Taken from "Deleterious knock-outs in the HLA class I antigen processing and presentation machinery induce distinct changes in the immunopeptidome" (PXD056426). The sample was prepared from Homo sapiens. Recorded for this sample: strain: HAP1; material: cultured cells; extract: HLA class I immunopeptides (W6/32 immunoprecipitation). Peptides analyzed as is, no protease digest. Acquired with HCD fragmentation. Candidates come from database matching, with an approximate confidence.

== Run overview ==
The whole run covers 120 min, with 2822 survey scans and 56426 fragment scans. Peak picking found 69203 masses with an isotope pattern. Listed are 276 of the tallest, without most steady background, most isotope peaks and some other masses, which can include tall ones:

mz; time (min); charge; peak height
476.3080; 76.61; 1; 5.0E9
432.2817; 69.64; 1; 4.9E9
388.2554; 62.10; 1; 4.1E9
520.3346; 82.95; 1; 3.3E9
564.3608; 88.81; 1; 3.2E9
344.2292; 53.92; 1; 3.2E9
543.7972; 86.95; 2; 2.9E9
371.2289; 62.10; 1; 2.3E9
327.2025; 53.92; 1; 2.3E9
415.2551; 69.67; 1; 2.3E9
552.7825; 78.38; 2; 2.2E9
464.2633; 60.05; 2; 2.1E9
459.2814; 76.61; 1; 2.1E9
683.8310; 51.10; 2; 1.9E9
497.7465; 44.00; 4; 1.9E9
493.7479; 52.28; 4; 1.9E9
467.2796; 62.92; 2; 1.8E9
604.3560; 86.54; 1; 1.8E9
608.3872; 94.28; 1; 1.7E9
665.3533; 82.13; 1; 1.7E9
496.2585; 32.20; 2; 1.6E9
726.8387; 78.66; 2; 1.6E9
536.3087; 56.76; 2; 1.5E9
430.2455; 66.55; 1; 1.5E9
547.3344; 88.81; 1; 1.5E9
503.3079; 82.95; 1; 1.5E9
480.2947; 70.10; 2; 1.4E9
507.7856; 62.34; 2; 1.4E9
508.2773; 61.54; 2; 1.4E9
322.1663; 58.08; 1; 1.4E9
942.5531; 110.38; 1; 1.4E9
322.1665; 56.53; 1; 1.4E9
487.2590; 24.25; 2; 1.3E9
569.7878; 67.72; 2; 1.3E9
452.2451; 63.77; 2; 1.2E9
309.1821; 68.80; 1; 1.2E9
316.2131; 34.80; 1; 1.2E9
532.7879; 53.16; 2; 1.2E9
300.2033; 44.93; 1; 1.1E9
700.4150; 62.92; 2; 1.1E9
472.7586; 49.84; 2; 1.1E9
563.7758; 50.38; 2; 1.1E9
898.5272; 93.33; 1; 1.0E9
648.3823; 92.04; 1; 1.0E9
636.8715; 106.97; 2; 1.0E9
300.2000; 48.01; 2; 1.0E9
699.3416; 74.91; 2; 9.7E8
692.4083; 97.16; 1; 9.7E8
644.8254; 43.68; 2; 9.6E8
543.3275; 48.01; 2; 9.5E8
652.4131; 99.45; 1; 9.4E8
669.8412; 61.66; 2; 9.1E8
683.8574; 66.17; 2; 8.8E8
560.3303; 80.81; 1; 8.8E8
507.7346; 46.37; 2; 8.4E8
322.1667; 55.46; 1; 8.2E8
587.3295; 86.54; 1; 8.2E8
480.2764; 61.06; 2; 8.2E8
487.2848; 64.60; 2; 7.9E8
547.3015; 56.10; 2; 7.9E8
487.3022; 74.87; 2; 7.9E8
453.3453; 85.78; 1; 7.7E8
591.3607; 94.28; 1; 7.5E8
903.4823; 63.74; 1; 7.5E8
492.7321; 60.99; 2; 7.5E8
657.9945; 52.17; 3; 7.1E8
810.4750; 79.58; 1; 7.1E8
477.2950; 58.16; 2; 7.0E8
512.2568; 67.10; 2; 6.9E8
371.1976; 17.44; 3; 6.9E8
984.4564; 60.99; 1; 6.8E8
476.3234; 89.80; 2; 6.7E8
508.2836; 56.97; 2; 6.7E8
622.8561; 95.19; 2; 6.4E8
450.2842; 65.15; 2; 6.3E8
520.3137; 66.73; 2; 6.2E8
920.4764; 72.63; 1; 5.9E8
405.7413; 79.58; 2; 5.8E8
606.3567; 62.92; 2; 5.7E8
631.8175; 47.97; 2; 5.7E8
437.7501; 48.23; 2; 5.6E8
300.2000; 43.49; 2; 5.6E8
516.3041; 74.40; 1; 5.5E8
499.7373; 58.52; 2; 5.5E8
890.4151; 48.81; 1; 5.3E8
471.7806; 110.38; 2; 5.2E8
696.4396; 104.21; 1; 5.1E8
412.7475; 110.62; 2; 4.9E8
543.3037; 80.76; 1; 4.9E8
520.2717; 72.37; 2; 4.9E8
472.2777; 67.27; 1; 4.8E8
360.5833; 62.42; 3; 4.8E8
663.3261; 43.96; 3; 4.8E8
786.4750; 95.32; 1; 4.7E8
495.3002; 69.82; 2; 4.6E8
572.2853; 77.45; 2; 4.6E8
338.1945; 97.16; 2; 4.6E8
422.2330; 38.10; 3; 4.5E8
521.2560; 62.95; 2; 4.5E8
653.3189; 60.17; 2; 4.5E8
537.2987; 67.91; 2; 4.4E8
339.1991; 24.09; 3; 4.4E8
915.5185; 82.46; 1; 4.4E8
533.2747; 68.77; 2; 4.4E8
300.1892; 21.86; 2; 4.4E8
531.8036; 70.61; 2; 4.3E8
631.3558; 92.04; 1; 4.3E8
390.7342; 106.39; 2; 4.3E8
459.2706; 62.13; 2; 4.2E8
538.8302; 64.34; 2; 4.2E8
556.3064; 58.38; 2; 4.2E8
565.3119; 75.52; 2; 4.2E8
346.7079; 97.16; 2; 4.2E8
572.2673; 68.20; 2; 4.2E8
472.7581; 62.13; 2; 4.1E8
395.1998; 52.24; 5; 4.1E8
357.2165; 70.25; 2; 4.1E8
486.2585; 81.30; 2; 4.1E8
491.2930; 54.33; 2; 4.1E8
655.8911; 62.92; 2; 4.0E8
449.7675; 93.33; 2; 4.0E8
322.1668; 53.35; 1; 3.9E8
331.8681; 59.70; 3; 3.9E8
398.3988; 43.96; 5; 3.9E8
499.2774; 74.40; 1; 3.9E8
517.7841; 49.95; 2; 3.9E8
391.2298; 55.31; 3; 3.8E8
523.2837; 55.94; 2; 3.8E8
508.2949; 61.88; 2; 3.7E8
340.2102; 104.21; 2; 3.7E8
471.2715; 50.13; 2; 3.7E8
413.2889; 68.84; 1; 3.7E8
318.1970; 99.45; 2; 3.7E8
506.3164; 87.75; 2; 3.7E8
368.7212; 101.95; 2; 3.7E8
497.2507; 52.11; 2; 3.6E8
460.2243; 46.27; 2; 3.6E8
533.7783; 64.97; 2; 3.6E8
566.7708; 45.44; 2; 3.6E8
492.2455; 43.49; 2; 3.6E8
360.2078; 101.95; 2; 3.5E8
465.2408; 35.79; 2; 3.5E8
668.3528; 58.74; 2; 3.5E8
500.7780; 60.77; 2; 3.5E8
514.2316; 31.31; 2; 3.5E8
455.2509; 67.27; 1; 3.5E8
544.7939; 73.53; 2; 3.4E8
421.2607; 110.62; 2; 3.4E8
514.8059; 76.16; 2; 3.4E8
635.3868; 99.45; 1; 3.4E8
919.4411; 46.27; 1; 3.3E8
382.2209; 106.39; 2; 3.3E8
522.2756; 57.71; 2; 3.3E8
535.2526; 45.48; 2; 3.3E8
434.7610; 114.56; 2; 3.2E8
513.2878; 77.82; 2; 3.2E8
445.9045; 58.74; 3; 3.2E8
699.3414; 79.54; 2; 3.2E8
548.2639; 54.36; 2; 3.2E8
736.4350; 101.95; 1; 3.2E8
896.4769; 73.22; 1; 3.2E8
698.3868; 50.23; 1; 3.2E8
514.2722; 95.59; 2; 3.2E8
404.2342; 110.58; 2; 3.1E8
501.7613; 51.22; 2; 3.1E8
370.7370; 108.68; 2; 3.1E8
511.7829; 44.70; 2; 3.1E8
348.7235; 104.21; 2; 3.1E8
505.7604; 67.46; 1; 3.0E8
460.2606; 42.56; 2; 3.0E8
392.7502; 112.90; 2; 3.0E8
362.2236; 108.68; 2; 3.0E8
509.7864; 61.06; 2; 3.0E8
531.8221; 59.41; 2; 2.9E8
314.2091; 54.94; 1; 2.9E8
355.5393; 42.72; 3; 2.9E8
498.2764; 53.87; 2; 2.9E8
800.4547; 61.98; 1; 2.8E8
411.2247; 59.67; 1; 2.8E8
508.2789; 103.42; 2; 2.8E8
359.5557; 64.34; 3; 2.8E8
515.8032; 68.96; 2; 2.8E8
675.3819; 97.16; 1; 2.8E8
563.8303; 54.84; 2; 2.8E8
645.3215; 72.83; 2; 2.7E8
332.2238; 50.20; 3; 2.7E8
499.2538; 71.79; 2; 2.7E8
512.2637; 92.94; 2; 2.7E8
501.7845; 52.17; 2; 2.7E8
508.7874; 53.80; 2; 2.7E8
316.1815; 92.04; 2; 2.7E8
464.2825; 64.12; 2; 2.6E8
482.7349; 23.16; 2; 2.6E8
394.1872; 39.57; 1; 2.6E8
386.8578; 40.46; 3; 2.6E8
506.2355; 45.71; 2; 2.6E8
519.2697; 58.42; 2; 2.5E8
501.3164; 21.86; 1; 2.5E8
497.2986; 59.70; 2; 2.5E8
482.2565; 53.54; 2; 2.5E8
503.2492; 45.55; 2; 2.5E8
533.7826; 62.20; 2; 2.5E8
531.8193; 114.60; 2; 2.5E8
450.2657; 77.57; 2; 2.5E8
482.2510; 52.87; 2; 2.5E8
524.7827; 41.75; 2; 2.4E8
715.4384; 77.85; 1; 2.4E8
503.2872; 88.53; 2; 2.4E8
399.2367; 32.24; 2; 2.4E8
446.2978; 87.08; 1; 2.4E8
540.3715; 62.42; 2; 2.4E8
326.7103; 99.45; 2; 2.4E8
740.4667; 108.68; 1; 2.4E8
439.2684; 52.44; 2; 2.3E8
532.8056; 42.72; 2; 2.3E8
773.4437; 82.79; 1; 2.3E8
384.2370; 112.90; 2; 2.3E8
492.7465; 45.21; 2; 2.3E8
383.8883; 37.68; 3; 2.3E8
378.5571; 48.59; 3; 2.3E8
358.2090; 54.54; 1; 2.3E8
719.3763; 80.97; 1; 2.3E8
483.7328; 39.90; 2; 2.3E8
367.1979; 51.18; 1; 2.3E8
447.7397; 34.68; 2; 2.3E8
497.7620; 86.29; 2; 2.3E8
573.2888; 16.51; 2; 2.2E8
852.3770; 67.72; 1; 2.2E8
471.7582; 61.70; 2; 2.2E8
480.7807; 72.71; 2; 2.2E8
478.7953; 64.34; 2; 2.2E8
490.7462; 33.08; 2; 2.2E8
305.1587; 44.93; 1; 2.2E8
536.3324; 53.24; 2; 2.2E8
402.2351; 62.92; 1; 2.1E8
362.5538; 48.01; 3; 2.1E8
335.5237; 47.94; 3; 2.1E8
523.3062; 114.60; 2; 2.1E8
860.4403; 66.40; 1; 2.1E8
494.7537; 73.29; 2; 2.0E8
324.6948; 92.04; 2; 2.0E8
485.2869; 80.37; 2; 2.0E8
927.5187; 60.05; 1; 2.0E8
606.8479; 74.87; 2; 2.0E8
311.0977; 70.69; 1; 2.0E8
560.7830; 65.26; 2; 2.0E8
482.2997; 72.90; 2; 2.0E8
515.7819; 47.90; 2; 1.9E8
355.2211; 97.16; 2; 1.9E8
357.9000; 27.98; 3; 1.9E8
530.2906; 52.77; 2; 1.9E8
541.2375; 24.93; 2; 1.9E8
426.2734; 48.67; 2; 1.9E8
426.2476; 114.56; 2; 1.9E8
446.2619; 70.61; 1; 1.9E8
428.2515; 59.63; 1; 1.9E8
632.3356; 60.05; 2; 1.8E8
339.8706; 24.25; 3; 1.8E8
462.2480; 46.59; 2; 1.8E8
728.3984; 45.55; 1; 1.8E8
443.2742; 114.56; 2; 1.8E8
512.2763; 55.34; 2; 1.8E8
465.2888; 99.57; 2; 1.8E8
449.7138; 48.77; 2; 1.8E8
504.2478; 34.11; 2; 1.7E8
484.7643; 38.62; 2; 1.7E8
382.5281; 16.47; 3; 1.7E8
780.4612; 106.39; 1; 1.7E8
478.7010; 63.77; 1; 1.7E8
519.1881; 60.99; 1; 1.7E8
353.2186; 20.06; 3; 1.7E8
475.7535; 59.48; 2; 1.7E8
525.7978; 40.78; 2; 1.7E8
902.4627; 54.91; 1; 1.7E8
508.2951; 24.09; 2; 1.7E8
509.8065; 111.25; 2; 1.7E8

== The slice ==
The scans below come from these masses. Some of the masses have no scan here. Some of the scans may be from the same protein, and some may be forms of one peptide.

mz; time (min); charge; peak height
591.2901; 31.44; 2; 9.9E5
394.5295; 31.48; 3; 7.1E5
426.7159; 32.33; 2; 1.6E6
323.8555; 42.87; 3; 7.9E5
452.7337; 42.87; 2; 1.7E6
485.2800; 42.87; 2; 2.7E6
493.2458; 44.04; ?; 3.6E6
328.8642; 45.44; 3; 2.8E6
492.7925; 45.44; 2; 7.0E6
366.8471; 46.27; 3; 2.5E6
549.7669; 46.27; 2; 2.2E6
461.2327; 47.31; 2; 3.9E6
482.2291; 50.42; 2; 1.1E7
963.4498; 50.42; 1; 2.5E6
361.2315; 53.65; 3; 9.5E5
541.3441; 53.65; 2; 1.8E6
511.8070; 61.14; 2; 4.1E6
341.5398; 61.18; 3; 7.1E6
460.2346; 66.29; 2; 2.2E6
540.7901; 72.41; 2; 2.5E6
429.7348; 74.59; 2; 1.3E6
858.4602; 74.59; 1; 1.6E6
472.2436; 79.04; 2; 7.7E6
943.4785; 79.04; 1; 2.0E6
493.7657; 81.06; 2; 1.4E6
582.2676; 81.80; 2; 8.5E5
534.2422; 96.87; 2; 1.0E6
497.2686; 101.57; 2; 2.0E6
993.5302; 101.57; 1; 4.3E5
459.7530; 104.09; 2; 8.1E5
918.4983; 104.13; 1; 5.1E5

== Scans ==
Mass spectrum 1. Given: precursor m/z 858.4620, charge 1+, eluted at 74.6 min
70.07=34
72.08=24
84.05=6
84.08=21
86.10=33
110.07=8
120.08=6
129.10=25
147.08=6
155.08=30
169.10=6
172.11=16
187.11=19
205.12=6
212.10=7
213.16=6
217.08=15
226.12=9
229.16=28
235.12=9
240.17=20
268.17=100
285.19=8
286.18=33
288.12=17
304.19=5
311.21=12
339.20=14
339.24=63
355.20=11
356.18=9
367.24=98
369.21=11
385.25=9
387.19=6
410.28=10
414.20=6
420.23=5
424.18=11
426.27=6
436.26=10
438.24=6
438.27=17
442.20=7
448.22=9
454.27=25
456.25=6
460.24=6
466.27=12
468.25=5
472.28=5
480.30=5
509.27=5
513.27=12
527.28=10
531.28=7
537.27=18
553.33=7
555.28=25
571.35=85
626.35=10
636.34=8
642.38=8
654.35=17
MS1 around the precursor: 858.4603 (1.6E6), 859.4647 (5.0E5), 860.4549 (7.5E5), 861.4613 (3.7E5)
Annotation: 70.07 [P immonium]; 72.08 [V immonium]; 84.05 [E-H2O immonium]; 86.10 [L/I immonium]; 187.11 [y2-H2O]; 205.12 [y2]; 217.08 [b2]; 226.12 [APG internal]; 268.17 [PGL internal]; 286.18 [y3-H2O]; 288.12 [b3]; 304.19 [y3]; 339.20 [APGL internal]; 367.24 [PGLV internal]; 414.20 [a5]; 424.18 [b5-H2O]; 442.20 [b5]; 454.27 [PGLVS internal]; 527.28 [a6]; 537.27 [b6-H2O]; 553.33 [y6-H2O]; 555.28 [b6]; 571.35 [y6]; 626.35 [a7]; 636.34 [b7-H2O]; 642.38 [y7]; 654.35 [b7]
Sequence: SEAPGLVSV
Match probability: 0.99
Protein: Protein FAM234A (FAM234A, Q9H0X4)

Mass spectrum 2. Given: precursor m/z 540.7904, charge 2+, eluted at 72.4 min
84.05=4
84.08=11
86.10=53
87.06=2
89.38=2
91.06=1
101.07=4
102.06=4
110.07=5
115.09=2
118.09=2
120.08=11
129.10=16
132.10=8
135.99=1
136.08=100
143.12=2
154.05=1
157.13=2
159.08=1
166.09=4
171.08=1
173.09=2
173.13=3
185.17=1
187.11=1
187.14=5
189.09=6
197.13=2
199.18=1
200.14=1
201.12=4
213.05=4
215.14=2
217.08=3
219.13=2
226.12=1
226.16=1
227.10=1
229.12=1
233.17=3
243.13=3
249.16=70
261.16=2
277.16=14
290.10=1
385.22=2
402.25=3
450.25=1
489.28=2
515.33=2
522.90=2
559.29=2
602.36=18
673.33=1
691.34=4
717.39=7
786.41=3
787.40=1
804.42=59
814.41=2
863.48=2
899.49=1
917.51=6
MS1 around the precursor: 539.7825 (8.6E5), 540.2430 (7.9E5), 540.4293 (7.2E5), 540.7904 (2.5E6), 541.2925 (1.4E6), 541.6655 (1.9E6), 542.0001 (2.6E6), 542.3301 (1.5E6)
Annotation: 86.10 [L/I immonium]; 87.06 [N immonium]; 132.10 [y1]; 136.08 [Y immonium]; 173.13 [LS-CO internal]; 201.12 [LS internal]; 229.12 [y2-NH3]; 249.16 [a2]; 277.16 [b2]; 290.10 [SDS internal]; 385.22 [y3-NH3]; 402.25 [y3]; 450.25 [y8-H2O^2]; 515.33 [y4]; 602.36 [y5]; 717.39 [y6]; 786.41 [y7-H2O]; 787.40 [y7-NH3]; 804.42 [y7]; 899.49 [y8-H2O]; 917.51 [y8]
Sequence: YLSDSLRNL
Match probability: 0.99
Protein: Protein FAM83D (FAM83D, Q9H4H8)

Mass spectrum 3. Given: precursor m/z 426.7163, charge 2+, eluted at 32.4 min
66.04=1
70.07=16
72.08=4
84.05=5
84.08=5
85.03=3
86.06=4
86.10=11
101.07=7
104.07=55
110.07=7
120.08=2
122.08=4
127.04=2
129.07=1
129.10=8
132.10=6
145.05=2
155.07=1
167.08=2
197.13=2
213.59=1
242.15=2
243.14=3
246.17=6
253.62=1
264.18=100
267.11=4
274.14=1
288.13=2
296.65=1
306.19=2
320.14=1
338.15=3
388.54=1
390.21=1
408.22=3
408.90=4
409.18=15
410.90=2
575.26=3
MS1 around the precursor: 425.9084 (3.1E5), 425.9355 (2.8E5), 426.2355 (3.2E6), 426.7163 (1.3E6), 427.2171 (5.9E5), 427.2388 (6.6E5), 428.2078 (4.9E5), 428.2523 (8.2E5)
Annotation: 70.07 [P immonium]; 84.05 [E-H2O immonium]; 86.10 [L/I immonium]; 101.07 [Q immonium]; 110.07 [H immonium]; 132.10 [y1]; 242.15 [y2-H2O]; 243.14 [y2-NH3]; 253.62 [b5^2]; 267.11 [b2]; 288.13 [b6-H2O^2]; 320.14 [b3-H2O]; 338.15 [b3]; 409.18 [b4]; 575.26 [b6-H2O]
Sequence: HEAAPSQL
Match probability: 0.99
Protein: Uncharacterized protein C1orf198 (C1orf198, Q9H425)

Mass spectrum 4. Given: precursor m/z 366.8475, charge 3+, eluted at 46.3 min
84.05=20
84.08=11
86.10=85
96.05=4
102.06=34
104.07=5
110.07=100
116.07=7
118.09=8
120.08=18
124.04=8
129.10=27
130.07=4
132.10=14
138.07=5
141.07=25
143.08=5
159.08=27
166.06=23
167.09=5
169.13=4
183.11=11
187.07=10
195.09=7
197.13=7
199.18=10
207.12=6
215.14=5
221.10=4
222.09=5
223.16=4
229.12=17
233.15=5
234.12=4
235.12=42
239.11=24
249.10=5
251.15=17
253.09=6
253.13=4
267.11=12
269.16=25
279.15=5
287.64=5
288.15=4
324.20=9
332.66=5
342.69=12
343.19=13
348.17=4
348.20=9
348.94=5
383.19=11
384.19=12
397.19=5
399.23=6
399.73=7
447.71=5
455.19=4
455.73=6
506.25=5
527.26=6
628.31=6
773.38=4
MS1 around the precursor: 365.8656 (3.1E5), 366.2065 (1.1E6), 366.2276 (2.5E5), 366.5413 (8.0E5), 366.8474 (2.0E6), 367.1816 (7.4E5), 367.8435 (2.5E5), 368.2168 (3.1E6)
Annotation: 84.05 [E-H2O immonium]; 86.10 [L/I immonium]; 102.06 [E immonium]; 110.07 [H immonium]; 118.09 [y1]; 120.08 [F immonium]; 229.12 [y2-H2O]; 384.19 [y3]; 455.19 [b4]; 455.73 [y7^2]; 506.25 [y8^2]; 527.26 [HEFL internal]; 773.38 [y6]
Sequence: STHEFLHEV
Match probability: 0.99
Protein: Vacuolar protein sorting-associated protein 16 homolog (VPS16, Q9H269)

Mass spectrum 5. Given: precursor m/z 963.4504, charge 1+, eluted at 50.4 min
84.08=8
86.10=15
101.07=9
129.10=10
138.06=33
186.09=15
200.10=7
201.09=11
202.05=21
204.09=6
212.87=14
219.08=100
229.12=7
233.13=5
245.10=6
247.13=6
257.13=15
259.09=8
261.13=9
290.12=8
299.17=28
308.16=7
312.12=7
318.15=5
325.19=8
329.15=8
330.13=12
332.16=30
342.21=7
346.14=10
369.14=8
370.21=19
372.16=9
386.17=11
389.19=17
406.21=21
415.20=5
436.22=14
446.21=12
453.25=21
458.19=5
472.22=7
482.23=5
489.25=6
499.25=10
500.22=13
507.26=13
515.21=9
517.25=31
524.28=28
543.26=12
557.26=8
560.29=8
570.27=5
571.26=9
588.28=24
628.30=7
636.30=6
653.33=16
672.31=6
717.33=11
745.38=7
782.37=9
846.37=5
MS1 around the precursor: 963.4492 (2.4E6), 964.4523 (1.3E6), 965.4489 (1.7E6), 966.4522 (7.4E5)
Annotation: 86.10 [L/I immonium]; 101.07 [Q immonium]; 219.08 [b2]; 229.12 [y2-H2O]; 247.13 [y2]; 257.13 [GQA internal]; 299.17 [LGQ internal]; 312.12 [AEE-H2O internal]; 318.15 [M(ox)LG internal]; 325.19 [b4-CH4SO]; 329.15 [QAE internal]; 330.13 [AEE internal]; 332.16 [b3]; 370.21 [LGQA internal]; 386.17 [GQAE internal]; 389.19 [b4]; 446.21 [M(ox)LGQ internal]; 453.25 [b5-CH4SO]; 458.19 [QAEE internal]; 489.25 [a5]; 500.22 [b5-NH3]; 517.25 [b5]; 524.28 [b6-CH4SO]; 557.26 [y5-H2O]; 560.29 [a6]; 570.27 [b6-H2O]; 571.26 [b6-NH3]; 588.28 [b6]; 653.33 [b7-CH4SO]; 717.33 [b7]; 745.38 [y7]; 782.37 [b8-CH4SO]; 846.37 [b8]
Sequence: AM(ox)LGQAEEV
Match probability: 0.99
Protein: T-complex protein 1 subunit alpha (TCP1, P17987)

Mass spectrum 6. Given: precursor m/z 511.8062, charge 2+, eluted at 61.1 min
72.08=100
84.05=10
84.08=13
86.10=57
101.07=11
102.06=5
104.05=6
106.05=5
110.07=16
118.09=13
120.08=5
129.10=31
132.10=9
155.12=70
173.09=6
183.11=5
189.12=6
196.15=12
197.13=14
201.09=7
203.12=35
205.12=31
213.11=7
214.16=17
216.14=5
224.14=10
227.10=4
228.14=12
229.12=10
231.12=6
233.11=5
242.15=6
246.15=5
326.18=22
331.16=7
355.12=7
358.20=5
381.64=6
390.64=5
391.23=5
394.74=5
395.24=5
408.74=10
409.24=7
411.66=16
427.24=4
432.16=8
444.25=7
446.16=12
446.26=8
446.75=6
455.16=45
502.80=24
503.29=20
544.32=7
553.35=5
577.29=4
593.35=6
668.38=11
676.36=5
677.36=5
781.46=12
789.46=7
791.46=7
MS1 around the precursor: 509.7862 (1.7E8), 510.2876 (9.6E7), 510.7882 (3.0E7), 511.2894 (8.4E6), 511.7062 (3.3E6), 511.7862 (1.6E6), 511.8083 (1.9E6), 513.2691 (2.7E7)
Annotation: 72.08 [V immonium]; 84.05 [Q-NH3 immonium]; 84.08 [K-NH3 immonium]; 86.10 [L/I immonium]; 101.07 [a1]; 110.07 [H immonium]; 132.10 [y1]; 189.12 [y2]; 214.16 [a2]; 224.14 [b2-H2O]; 229.12 [LD internal]; 242.15 [b2]; 326.18 [y3]; 391.23 [y7^2]; 408.74 [b7-H2O^2]; 409.24 [b7-NH3^2]; 446.26 [b8^2]; 502.80 [prec-H2O^2]; 503.29 [prec-NH3^2]; 553.35 [y5]; 668.38 [y6]; 781.46 [y7]
Sequence: QLLDKVHGL
Match probability: 0.85
Competing matches: QLIQTLHAV (0.10)
More than one peptide fits the precursor and some of the fragments.
Protein: EMILIN-3 (EMILIN3, Q9NT22)

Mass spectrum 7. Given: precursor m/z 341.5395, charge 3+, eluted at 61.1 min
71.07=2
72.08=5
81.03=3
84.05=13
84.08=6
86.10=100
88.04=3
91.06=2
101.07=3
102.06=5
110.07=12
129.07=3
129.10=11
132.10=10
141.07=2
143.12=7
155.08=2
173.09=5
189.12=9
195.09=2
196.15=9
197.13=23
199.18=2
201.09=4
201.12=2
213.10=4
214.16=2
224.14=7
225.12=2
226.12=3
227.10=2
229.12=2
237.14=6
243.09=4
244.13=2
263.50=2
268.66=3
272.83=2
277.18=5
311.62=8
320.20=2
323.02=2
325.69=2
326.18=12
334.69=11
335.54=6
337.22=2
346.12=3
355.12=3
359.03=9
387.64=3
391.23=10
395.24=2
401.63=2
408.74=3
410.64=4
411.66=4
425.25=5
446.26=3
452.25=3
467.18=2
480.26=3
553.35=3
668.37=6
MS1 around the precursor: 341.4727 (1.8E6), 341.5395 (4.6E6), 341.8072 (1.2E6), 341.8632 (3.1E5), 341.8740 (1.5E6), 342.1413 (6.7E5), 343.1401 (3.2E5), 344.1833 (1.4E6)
The same neutral mass as scan 6, in a different charge state and at about the same time. The peaks in common include that scan's b8^2, y1, y2, y3, y5, y6 and y7^2.
Annotation: 72.08 [V immonium]; 84.05 [Q-NH3 immonium]; 84.08 [K-NH3 immonium]; 86.10 [L/I immonium]; 88.04 [D immonium]; 101.07 [a1]; 110.07 [H immonium]; 132.10 [y1]; 189.12 [y2]; 195.09 [HG internal]; 201.12 [LD-CO internal]; 214.16 [a2]; 224.14 [b2-H2O]; 225.12 [b2-NH3]; 229.12 [LD internal]; 237.14 [VH internal]; 244.13 [DK internal]; 268.66 [y5-NH3^2]; 277.18 [y5^2]; 325.69 [y6-H2O^2]; 326.18 [y3]; 334.69 [y6^2]; 335.54 [prec-H2O^3]; 337.22 [b3-H2O]; 391.23 [y7^2]; 408.74 [b7-H2O^2]; 425.25 [y4]; 446.26 [b8^2]; 452.25 [b4-H2O]; 480.26 [DKVH internal]; 553.35 [y5]; 668.37 [y6]
Sequence: QLLDKVHGL
Match probability: 0.99
Protein: EMILIN-3 (EMILIN3, Q9NT22)

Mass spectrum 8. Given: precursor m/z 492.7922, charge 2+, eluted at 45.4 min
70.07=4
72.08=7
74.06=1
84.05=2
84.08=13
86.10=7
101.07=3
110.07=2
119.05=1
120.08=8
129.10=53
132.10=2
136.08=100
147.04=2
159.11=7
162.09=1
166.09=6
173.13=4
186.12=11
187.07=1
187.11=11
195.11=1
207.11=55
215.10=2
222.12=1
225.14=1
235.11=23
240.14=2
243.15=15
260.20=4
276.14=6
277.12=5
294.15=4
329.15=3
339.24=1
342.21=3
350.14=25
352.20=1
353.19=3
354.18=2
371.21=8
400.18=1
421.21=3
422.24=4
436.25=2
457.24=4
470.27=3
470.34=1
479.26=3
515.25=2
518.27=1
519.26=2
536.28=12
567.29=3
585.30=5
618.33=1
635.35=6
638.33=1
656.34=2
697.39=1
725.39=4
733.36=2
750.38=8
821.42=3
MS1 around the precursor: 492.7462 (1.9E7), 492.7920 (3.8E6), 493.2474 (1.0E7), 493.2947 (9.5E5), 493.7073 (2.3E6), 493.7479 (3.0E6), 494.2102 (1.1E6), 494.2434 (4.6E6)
Annotation: 70.07 [P immonium]; 84.05 [E-H2O immonium]; 84.08 [K-NH3 immonium]; 86.10 [L/I immonium]; 132.10 [y1]; 240.14 [b2-H2O]; 260.20 [y2]; 470.34 [y4]; 515.25 [b5]; 697.39 [a7]; 725.39 [b7]
Sequence: KEEGAPLKL
Match probability: 0.85
Competing matches: other (0.15)
Protein: Polyhomeotic-like protein 2 (PHC2, Q8IXK0)
Apparently also in the isolation window: YADVGGKQF, charge 2, m/z 492.75; its peaks: 166.09 [y1]; 235.11 [b2]; 294.15 [y2]; 350.14 [b3]; 422.24 [y3]; 479.26 [y4]; 536.28 [y5]; 635.35 [y6]; 750.38 [y7]; 821.42 [y8]

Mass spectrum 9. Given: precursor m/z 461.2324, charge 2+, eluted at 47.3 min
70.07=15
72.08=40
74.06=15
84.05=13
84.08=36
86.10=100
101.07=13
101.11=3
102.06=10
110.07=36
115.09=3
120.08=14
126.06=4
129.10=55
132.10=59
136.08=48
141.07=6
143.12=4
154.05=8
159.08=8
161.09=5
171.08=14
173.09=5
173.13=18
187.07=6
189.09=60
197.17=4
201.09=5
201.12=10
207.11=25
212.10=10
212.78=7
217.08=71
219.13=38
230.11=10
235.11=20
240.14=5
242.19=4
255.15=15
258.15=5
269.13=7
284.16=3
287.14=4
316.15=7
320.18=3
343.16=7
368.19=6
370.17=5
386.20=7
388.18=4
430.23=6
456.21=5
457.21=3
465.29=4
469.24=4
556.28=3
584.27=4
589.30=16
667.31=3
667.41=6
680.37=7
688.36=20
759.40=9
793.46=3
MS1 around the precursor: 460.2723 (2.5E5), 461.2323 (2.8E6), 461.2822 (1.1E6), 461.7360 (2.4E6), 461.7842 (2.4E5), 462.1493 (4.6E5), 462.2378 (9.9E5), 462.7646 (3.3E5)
Annotation: 72.08 [V immonium]; 74.06 [a1]; 84.05 [Q-NH3 immonium]; 86.10 [L/I immonium]; 101.07 [Q immonium]; 132.10 [y1]; 141.07 [b2-H2O]; 159.08 [b2]; 201.12 [y2-H2O]; 219.13 [y2]; 269.13 [b3-H2O]; 287.14 [b3]; 316.15 [y3-H2O]; 368.19 [b4-H2O]; 386.20 [b4]; 430.23 [QVTT internal]; 469.24 [b5-H2O]
Sequence: TGQVTTDSL
Match probability: 0.80
Competing matches: other (0.20)

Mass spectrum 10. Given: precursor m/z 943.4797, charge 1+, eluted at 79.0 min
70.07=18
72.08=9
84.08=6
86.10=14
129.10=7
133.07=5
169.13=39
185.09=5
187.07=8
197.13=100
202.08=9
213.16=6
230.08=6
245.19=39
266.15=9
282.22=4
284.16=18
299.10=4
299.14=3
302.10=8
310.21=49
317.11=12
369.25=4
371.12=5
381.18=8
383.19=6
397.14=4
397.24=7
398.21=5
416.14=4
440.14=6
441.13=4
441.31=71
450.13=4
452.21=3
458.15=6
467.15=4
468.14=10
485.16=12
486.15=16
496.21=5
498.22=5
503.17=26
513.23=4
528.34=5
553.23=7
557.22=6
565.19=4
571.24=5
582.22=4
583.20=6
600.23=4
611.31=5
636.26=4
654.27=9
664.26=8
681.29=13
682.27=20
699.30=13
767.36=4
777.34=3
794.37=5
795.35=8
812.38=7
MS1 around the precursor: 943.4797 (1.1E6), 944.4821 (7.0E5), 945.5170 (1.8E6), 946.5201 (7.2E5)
Annotation: 70.07 [P immonium]; 72.08 [V immonium]; 86.10 [L/I immonium]; 169.13 [PV-CO internal]; 185.09 [SP internal]; 187.07 [b2]; 197.13 [PV internal]; 202.08 [NS internal]; 213.16 [VI internal]; 230.08 [DN internal]; 245.19 [y2]; 266.15 [SPV-H2O internal]; 284.16 [SPV internal]; 299.10 [DNS-H2O internal]; 299.14 [NSP internal]; 302.10 [b3]; 310.21 [PVI internal]; 317.11 [DNS internal]; 397.24 [SPVI internal]; 398.21 [NSPV internal]; 416.14 [b4]; 441.31 [y4]; 485.16 [b5-H2O]; 486.15 [b5-NH3]; 503.17 [b5]; 528.34 [y5]; 582.22 [b6-H2O]; 583.20 [b6-NH3]; 600.23 [b6]; 681.29 [b7-H2O]; 682.27 [b7-NH3]; 699.30 [b7]; 794.37 [b8-H2O]; 795.35 [b8-NH3]; 812.38 [b8]
Sequence: GEDNSPVIL
Match probability: 0.99
Protein: DNA polymerase iota (POLI, Q9UNA4)

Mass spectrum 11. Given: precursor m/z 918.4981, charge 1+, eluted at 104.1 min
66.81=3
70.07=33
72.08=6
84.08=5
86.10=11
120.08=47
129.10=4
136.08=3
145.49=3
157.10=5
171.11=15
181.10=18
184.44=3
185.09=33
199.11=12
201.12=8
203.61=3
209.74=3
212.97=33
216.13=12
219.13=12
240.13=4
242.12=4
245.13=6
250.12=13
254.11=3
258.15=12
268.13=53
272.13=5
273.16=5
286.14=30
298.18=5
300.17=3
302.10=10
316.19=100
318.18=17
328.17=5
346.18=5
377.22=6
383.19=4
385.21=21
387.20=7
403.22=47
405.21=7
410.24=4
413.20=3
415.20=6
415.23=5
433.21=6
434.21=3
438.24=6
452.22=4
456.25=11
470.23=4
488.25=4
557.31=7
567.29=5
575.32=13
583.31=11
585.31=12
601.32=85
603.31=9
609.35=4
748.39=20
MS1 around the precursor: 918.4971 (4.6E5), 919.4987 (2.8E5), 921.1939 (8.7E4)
Annotation: 70.07 [P immonium]; 86.10 [L/I immonium]; 120.08 [F immonium]; 157.10 [SP-CO internal]; 171.11 [b2]; 181.10 [PT-H2O internal]; 185.09 [SP internal]; 199.11 [PT internal]; 201.12 [y2-H2O]; 219.13 [y2]; 245.13 [FP internal]; 254.11 [SPS-H2O internal]; 268.13 [PTS-H2O internal]; 272.13 [SPS internal]; 286.14 [PTS internal]; 298.18 [y3-H2O]; 316.19 [y3]; 318.18 [b3]; 328.17 [FPT-H2O internal]; 346.18 [FPT internal]; 383.19 [PTSP internal]; 385.21 [y4-H2O]; 403.22 [y4]; 415.23 [b4]; 433.21 [FPTS internal]; 470.23 [PTSPS internal]; 575.32 [a6]; 583.31 [y6-H2O]; 585.31 [b6-H2O]; 601.32 [y6]; 603.31 [b6]; 748.39 [y7]
Sequence: GLFPTSPSL
Match probability: 0.99
Protein: Transmembrane protein 201 (TMEM201, Q5SNT2)

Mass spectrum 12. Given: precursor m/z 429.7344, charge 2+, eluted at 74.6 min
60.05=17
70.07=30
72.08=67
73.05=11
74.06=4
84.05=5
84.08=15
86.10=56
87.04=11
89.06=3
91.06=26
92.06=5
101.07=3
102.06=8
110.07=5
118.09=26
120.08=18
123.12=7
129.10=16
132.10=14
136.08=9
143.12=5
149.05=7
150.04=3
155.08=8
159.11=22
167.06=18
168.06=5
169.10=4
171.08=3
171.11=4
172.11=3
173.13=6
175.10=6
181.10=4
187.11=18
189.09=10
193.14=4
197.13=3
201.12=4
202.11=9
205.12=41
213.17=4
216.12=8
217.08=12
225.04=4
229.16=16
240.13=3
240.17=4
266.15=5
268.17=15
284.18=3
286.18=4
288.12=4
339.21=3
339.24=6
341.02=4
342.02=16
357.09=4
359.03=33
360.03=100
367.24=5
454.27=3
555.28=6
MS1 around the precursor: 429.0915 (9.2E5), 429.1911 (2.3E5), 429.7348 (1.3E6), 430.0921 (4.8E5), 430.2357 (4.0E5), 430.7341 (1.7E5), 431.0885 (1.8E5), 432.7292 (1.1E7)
The same neutral mass as scan 1, at another charge and at about the same time. Shared peaks include scan 1's b2, b3, b6 and y2.
Annotation: 60.05 [a1]; 70.07 [P immonium]; 72.08 [V immonium]; 84.05 [E-H2O immonium]; 86.10 [L/I immonium]; 102.06 [E immonium]; 118.09 [y1]; 187.11 [y2-H2O]; 189.09 [a2]; 205.12 [y2]; 217.08 [b2]; 268.17 [PGL internal]; 286.18 [y3-H2O]; 288.12 [b3]; 339.21 [APGL internal]; 367.24 [PGLV internal]; 454.27 [PGLVS internal]; 555.28 [b6]
Sequence: SEAPGLVSV
Match probability: 0.98
Protein: Protein FAM234A (FAM234A, Q9H0X4)

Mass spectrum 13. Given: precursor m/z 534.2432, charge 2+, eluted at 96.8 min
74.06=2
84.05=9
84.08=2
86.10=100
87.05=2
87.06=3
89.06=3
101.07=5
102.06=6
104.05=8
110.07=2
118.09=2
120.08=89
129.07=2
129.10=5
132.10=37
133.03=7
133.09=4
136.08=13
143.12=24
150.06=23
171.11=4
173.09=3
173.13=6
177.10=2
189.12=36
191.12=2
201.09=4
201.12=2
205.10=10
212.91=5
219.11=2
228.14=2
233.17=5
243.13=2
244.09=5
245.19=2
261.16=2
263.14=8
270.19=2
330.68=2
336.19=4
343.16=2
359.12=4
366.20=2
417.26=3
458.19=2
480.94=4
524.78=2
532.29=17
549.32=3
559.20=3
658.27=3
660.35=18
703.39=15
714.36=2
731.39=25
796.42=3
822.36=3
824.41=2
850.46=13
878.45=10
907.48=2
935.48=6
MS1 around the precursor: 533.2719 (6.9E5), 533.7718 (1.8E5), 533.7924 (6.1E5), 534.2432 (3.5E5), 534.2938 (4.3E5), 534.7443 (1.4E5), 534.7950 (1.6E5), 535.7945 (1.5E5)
Annotation: 84.05 [E-H2O immonium]; 86.10 [L/I immonium]; 101.07 [Q immonium]; 102.06 [E immonium]; 104.05 [M immonium]; 120.08 [F immonium]; 150.06 [y1]; 173.09 [a2]; 201.09 [b2]; 228.14 [QV internal]; 233.17 [FL-CO internal]; 244.09 [DQ internal]; 261.16 [FL internal]; 263.14 [y2]; 343.16 [DQV internal]; 359.12 [DDQ internal]; 458.19 [DDQV internal]; 559.20 [b5]; 658.27 [b6]
Sequence: AEDDQVFLM
Match probability: 0.80
Competing matches: other (0.20)
Protein: Cytoplasmic dynein 1 light intermediate chain 1 (DYNC1LI1, Q9Y6G9), if the peptide is right

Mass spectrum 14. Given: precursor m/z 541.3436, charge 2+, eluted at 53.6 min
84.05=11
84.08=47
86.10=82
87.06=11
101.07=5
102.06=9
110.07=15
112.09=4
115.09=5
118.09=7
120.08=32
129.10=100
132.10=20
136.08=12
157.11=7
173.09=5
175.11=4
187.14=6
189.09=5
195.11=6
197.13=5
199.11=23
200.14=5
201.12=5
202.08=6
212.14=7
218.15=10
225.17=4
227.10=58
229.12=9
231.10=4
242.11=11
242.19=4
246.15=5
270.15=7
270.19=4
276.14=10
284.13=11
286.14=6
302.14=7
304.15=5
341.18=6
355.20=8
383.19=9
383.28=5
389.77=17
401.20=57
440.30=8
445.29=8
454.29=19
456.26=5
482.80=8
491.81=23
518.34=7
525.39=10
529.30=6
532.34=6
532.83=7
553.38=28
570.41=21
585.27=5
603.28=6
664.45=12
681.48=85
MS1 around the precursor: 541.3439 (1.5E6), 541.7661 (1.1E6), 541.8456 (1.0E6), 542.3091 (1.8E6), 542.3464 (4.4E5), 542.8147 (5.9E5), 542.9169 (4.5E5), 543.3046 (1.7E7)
Annotation: 84.05 [E-H2O immonium]; 84.08 [K-NH3 immonium]; 86.10 [L/I immonium]; 102.06 [E immonium]; 112.09 [R-NH3 immonium]; 118.09 [y1]; 175.11 [y2]; 270.19 [b2]; 284.13 [PEG internal]; 286.14 [y3-H2O]; 304.15 [y3]; 355.20 [KPE internal]; 383.19 [y4-H2O]; 383.28 [b3]; 389.77 [b7^2]; 401.20 [y4]; 440.30 [b4]; 445.29 [b8-H2O^2]; 454.29 [b8^2]; 482.80 [b9^2]; 525.39 [a5]; 529.30 [y5]; 532.34 [prec-H2O^2]; 532.83 [prec-NH3^2]; 553.38 [b5]; 664.45 [b6-NH3]; 681.48 [b6]
Sequence: RIIGLKPEGV
Match probability: 0.99
Protein: Sodium/potassium-transporting ATPase subunit beta-3 (ATP1B3, P54709)

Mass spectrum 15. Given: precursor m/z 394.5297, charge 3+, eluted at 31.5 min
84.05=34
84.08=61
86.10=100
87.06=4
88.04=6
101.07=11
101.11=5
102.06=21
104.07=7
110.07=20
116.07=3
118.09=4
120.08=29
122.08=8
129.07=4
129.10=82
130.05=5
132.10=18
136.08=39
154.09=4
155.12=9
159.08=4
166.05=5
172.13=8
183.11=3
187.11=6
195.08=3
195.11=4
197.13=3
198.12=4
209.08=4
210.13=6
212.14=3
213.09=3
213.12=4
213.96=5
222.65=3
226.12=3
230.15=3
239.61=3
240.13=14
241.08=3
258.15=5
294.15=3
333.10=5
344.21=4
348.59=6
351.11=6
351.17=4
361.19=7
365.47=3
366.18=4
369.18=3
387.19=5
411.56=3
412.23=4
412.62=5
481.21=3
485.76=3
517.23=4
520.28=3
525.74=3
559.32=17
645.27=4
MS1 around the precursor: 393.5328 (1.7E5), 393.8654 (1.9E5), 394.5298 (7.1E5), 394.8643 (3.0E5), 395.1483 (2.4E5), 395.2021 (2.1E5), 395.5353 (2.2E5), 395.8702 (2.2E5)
Annotation: 84.05 [E-H2O immonium]; 84.08 [K-NH3 immonium]; 86.10 [L/I immonium]; 87.06 [N immonium]; 101.11 [a1]; 102.06 [E immonium]; 132.10 [y1]; 136.08 [Y immonium]; 230.15 [a2]; 240.13 [b2-H2O]; 258.15 [b2]; 369.18 [b3-H2O]; 387.19 [b3]; 517.23 [b8-NH3^2]; 520.28 [y4-NH3]; 525.74 [b8^2]; 645.27 [b5]
Sequence: KEEEEKYNL
Match probability: 0.99
Protein: Centrosome and spindle pole-associated protein 1 (CSPP1, Q1MSJ5)

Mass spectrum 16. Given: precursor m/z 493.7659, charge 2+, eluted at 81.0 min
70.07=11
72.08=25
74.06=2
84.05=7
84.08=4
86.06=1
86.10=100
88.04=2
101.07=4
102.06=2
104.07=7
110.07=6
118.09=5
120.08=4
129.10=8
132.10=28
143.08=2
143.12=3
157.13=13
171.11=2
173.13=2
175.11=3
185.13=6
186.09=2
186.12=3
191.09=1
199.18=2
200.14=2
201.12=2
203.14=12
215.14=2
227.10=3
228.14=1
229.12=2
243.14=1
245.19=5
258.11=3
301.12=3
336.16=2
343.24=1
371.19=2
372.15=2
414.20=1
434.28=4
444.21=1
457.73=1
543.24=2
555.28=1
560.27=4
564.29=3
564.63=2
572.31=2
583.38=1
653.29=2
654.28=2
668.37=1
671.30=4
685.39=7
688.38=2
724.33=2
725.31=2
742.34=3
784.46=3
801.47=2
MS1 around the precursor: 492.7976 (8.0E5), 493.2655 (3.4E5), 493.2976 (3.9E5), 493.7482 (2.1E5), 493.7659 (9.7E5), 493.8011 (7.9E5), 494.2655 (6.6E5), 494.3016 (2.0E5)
Annotation: 84.05 [E-H2O immonium]; 86.10 [L/I immonium]; 88.04 [D immonium]; 101.07 [a1]; 102.06 [E immonium]; 132.10 [y1]; 157.13 [AL-CO internal]; 185.13 [AL internal]; 186.09 [GQ internal]; 201.12 [ID-CO internal]; 215.14 [EI-CO internal]; 229.12 [ID internal]; 243.14 [EI internal]; 245.19 [y2]; 258.11 [b2]; 301.12 [DGQ internal]; 371.19 [b3]; 372.15 [DGQA internal]; 414.20 [IDGQ internal]; 543.24 [b5]; 653.29 [b6-H2O]; 654.28 [b6-NH3]; 671.30 [b6]; 724.33 [b7-H2O]; 725.31 [b7-NH3]; 742.34 [b7]
Sequence: QEIDGQALL
Match probability: 0.99
Protein: Polyhomeotic-like protein 2 (PHC2, Q8IXK0) (or a close relative)

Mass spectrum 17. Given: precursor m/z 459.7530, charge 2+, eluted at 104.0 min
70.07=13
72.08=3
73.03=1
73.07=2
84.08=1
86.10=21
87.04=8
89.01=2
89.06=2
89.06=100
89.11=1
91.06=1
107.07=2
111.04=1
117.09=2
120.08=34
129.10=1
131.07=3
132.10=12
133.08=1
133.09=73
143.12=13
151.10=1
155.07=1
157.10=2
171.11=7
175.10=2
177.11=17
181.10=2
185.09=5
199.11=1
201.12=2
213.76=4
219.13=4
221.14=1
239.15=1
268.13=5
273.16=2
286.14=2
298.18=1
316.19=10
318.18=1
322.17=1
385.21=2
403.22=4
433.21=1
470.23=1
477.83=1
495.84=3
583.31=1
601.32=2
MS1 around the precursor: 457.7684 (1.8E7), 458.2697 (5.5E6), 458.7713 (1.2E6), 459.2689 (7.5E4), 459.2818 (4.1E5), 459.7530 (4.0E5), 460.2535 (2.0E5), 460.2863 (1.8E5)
Same neutral mass as scan 11, at another charge and at about the same time. Shared peaks include scan 11's b2, b3, y2, y3, y4 and y6.
Annotation: 70.07 [P immonium]; 86.10 [L/I immonium]; 120.08 [F immonium]; 132.10 [y1]; 143.12 [a2]; 171.11 [b2]; 201.12 [y2-H2O]; 219.13 [y2]; 268.13 [PTS-H2O internal]; 286.14 [PTS internal]; 298.18 [y3-H2O]; 316.19 [y3]; 318.18 [b3]; 385.21 [y4-H2O]; 403.22 [y4]; 433.21 [FPTS internal]; 470.23 [PTSPS internal]; 583.31 [y6-H2O]; 601.32 [y6]
Sequence: GLFPTSPSL
Match probability: 0.99
Protein: Transmembrane protein 201 (TMEM201, Q5SNT2)

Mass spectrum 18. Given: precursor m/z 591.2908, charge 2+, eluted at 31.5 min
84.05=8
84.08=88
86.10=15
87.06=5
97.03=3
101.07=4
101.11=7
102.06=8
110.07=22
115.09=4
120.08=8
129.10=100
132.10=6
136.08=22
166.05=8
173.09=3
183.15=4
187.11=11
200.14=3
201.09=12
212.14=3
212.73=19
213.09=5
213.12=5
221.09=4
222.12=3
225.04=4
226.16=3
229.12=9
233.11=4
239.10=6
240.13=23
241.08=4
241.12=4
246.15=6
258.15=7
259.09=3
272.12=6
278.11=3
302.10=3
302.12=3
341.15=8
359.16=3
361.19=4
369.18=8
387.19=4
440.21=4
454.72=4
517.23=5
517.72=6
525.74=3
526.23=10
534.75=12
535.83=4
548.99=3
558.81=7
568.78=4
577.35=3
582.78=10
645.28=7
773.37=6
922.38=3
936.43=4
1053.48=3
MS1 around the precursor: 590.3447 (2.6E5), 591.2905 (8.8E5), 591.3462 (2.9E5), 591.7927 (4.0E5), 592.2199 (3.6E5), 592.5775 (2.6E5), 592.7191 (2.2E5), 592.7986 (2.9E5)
Same neutral mass as scan 15, at another charge and at about the same time. Recurring here: scan 15's b2, b3, b5, b8^2 and y1.
Annotation: 84.05 [E-H2O immonium]; 84.08 [K-NH3 immonium]; 86.10 [L/I immonium]; 87.06 [N immonium]; 101.11 [a1]; 102.06 [E immonium]; 132.10 [y1]; 136.08 [Y immonium]; 229.12 [y2-NH3]; 240.13 [b2-H2O]; 241.12 [b2-NH3]; 246.15 [y2]; 258.15 [b2]; 369.18 [b3-H2O]; 387.19 [b3]; 517.23 [b8-NH3^2]; 525.74 [b8^2]; 582.78 [prec-NH3^2]; 645.28 [b5]; 773.37 [b6]; 936.43 [b7]; 1053.48 [y8]
Sequence: KEEEEKYNL
Match probability: 0.99
Protein: Centrosome and spindle pole-associated protein 1 (CSPP1, Q1MSJ5)

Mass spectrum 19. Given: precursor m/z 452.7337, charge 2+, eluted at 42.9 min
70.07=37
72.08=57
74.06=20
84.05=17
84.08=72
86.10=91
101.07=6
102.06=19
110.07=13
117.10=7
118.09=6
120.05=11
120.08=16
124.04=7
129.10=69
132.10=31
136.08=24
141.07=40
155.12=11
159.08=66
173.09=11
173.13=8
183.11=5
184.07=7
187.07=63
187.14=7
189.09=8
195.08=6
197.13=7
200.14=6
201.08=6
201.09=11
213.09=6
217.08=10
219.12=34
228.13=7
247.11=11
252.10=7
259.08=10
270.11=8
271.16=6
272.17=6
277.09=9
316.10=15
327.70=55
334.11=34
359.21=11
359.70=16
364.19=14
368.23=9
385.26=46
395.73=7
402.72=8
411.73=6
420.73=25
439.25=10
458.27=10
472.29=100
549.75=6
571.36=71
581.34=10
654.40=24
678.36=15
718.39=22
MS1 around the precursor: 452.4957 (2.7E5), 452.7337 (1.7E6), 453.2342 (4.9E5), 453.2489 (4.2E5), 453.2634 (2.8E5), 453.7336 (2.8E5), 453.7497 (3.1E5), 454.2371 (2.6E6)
Annotation: 70.07 [P immonium]; 72.08 [V immonium]; 84.05 [E-H2O immonium]; 86.10 [L/I immonium]; 102.06 [E immonium]; 132.10 [y1]; 159.08 [a2]; 187.07 [b2]; 219.12 [M(ox)V-CO internal]; 228.13 [y4-NH3^2]; 247.11 [M(ox)V internal]; 259.08 [EM(ox)-H2O internal]; 270.11 [b3-CH4SO]; 277.09 [EM(ox) internal]; 316.10 [b3-H2O]; 327.70 [y6-CH4SO^2]; 334.11 [b3]; 359.70 [y6^2]; 368.23 [y3-NH3]; 385.26 [y3]; 420.73 [prec-CH4SO^2]; 472.29 [y4]; 571.36 [y5]; 654.40 [y6-CH4SO]; 718.39 [y6]
Sequence: GEM(ox)VSPRI
Match probability: 0.99
Protein: Centrosome and spindle pole-associated protein 1 (CSPP1, Q1MSJ5)

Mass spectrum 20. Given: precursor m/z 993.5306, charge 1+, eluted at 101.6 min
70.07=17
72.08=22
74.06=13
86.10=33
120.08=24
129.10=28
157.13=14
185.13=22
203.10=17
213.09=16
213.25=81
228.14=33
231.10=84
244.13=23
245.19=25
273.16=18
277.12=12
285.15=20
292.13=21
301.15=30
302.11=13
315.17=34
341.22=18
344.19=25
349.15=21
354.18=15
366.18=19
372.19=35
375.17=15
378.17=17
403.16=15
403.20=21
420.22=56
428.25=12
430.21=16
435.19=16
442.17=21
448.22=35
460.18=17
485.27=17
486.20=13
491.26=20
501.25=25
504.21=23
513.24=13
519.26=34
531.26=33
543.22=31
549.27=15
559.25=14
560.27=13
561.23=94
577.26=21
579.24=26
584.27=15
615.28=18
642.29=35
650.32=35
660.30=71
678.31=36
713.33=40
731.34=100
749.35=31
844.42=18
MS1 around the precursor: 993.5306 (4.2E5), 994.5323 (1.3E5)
Annotation: 72.08 [V immonium]; 74.06 [a1]; 86.10 [L/I immonium]; 120.08 [F immonium]; 203.10 [a2]; 228.14 [GVA internal]; 231.10 [b2]; 244.13 [SGV internal]; 245.19 [y2]; 292.13 [FGS internal]; 301.15 [GSGV internal]; 315.17 [SGVA internal]; 341.22 [GVAI internal]; 349.15 [FGSG internal]; 378.17 [b3]; 435.19 [b4]; 504.21 [b5-H2O]; 561.23 [b6-H2O]; 579.24 [b6]; 650.32 [a7]; 660.30 [b7-H2O]; 678.31 [b7]; 731.34 [b8-H2O]; 749.35 [b8]; 844.42 [b9-H2O]
Sequence: TEFGSGVAIL
Match probability: 0.99
Protein: Vacuolar protein sorting-associated protein 16 homolog (VPS16, Q9H269)

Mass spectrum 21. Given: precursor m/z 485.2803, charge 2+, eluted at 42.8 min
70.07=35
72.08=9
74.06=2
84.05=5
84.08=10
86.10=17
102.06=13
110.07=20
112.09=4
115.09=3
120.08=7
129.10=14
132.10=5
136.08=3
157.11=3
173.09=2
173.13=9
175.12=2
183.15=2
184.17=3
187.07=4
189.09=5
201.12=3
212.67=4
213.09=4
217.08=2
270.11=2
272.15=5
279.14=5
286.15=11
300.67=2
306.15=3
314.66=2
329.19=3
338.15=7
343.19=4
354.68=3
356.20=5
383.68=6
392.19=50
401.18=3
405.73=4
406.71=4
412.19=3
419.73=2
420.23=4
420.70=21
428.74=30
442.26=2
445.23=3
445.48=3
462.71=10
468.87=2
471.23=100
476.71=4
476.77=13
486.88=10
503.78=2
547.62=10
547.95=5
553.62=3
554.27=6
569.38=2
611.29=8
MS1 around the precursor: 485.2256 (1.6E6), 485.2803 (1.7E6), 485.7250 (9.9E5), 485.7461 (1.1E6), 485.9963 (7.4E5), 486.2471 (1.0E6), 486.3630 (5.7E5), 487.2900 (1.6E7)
Annotation: 70.07 [P immonium]; 84.05 [E-H2O immonium]; 86.10 [L/I immonium]; 102.06 [E immonium]; 112.09 [R-NH3 immonium]; 132.10 [y1]; 279.14 [b4^2]; 286.15 [b2]; 306.15 [b5-NH3^2]; 314.66 [b5^2]; 354.68 [b6-NH3^2]; 401.18 [b3]; 419.73 [b7^2]; 476.77 [prec-NH3^2]; 569.38 [y5]; 611.29 [b5-NH3]
Sequence: REDRAPLL
Match probability: 0.90
Protein: Ornithine decarboxylase antizyme 2 (OAZ2, O95190)

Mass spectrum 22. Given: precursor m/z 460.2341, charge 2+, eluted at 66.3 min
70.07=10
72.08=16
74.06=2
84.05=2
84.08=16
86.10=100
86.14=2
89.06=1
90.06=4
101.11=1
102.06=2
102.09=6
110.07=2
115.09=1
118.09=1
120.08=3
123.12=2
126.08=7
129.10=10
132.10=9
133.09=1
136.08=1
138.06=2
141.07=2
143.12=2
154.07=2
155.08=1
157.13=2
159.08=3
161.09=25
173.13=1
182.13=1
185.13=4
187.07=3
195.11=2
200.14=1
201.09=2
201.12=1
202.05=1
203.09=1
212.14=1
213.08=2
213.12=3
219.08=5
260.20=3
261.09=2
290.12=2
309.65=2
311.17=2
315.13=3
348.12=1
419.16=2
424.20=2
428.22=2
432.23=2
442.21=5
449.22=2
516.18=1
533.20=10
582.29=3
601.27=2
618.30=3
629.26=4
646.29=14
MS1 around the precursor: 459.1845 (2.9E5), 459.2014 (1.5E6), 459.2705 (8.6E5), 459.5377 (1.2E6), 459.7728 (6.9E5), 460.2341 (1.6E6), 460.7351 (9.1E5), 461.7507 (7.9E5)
Annotation: 84.05 [E-H2O immonium]; 86.10 [L/I immonium]; 90.06 [y1]; 102.06 [E immonium]; 155.08 [b2-CH4SO]; 157.13 [LA-CO internal]; 161.09 [y2]; 185.13 [LA internal]; 201.09 [AE internal]; 219.08 [b2]; 290.12 [b3]; 315.13 [AEN internal]; 348.12 [M(ox)AE internal]; 419.16 [b4]; 428.22 [AENI internal]; 516.18 [b5-NH3]; 533.20 [b5]; 582.29 [b6-CH4SO]; 618.30 [a6]; 629.26 [b6-NH3]; 646.29 [b6]
Sequence: AM(ox)AENILAA
Match probability: 0.99
Protein: Nucleolar protein 4-like (NOL4L, Q96MY1)

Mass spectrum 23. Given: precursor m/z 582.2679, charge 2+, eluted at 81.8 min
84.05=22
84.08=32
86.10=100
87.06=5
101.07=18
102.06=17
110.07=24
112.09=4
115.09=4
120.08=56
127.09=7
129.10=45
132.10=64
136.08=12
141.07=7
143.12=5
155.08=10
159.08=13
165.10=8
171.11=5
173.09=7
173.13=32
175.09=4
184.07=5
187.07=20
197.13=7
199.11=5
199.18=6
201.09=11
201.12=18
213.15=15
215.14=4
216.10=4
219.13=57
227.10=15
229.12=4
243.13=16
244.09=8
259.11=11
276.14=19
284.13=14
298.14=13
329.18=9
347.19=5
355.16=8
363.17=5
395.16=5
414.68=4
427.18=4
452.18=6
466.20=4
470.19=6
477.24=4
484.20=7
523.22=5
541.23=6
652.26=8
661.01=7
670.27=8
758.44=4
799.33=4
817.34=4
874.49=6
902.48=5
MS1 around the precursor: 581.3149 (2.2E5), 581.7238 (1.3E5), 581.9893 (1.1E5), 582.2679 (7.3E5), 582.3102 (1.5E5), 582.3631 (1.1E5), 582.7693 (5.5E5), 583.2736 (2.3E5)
Annotation: 84.05 [E-H2O immonium]; 86.10 [L/I immonium]; 101.07 [Q immonium]; 102.06 [E immonium]; 120.08 [F immonium]; 127.09 [GP-CO internal]; 132.10 [y1]; 155.08 [GP internal]; 159.08 [a2]; 173.09 [EA-CO internal]; 187.07 [b2]; 199.11 [PE-CO internal]; 201.09 [EA internal]; 201.12 [y2-H2O]; 216.10 [a3]; 219.13 [y2]; 227.10 [PE internal]; 244.09 [b3]; 276.14 [FQ internal]; 284.13 [EGP internal]; 298.14 [PEA internal]; 329.18 [y3-H2O]; 347.19 [y3]; 355.16 [GPEA internal]; 363.17 [FQS internal]; 427.18 [PEAE internal]; 452.18 [b5-H2O]; 470.19 [b5]; 477.24 [y4-NH3]; 523.22 [b6-H2O]; 541.23 [b6]; 652.26 [b7-H2O]; 670.27 [b7]; 799.33 [b8-H2O]; 817.34 [b8]
Sequence: GEGPEAEFQSL
Match probability: 0.99
Protein: Uncharacterized protein C1orf198 (C1orf198, Q9H425)

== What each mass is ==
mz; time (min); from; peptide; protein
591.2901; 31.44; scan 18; KEEEEKYNL; CSPP1
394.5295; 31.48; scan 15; KEEEEKYNL; CSPP1
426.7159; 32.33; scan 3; HEAAPSQL; C1orf198
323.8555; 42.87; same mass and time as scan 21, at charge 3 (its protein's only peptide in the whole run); REDRAPLL; OAZ2 (rests on one peptide)
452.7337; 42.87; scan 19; GEM(ox)VSPRI; CSPP1
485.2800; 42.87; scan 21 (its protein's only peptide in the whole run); REDRAPLL; OAZ2 (rests on one peptide)
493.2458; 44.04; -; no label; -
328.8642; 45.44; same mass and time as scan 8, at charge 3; KEEGAPLKL; PHC2
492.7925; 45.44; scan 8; KEEGAPLKL; PHC2
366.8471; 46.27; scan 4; STHEFLHEV; VPS16
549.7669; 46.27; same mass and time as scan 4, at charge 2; STHEFLHEV; VPS16
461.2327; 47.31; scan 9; TGQVTTDSL (uncertain); -
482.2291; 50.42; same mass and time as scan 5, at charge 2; AM(ox)LGQAEEV; TCP1
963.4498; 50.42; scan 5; AM(ox)LGQAEEV; TCP1
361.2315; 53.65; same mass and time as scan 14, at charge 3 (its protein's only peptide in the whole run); RIIGLKPEGV; ATP1B3 (rests on one peptide)
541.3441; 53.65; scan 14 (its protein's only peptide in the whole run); RIIGLKPEGV; ATP1B3 (rests on one peptide)
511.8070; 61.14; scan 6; QLLDKVHGL; EMILIN3
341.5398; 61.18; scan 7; QLLDKVHGL; EMILIN3
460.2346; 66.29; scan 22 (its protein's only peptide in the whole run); AM(ox)AENILAA; NOL4L (rests on one peptide)
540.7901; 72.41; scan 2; YLSDSLRNL; FAM83D
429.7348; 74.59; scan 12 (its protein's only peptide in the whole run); SEAPGLVSV; FAM234A (rests on one peptide)
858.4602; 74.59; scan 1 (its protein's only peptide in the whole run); SEAPGLVSV; FAM234A (rests on one peptide)
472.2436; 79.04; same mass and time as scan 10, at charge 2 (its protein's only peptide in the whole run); GEDNSPVIL; POLI (rests on one peptide)
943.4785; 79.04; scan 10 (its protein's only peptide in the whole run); GEDNSPVIL; POLI (rests on one peptide)
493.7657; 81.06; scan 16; QEIDGQALL; PHC2 (or a close relative)
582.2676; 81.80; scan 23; GEGPEAEFQSL; C1orf198
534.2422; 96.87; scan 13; AEDDQVFLM (uncertain); DYNC1LI1, if the peptide is right
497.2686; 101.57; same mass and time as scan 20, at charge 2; TEFGSGVAIL; VPS16
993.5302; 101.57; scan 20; TEFGSGVAIL; VPS16
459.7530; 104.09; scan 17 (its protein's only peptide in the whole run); GLFPTSPSL; TMEM201 (rests on one peptide)
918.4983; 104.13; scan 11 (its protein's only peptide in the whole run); GLFPTSPSL; TMEM201 (rests on one peptide)

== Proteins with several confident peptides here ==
- Scans 3 and 23: 2 peptides of Uncharacterized protein C1orf198 (C1orf198, Q9H425). These scans cover residues 200-210 and 276-283 of its 327 residues.
- Scans 4 and 20: 2 peptides of Vacuolar protein sorting-associated protein 16 homolog (VPS16, Q9H269). These scans cover residues 138-147 and 322-330 of its 839 residues.
- Scans 8 and 16: 2 peptides of Polyhomeotic-like protein 2 (PHC2, Q8IXK0). These scans cover residues 632-640 and 819-827 of its 858 residues. 1 of the peptides could also come from a close relative.
- Scans 15, 18 and 19: 2 peptides of Centrosome and spindle pole-associated protein 1 (CSPP1, Q1MSJ5). These scans cover residues 523-530 and 851-859 of its 1256 residues.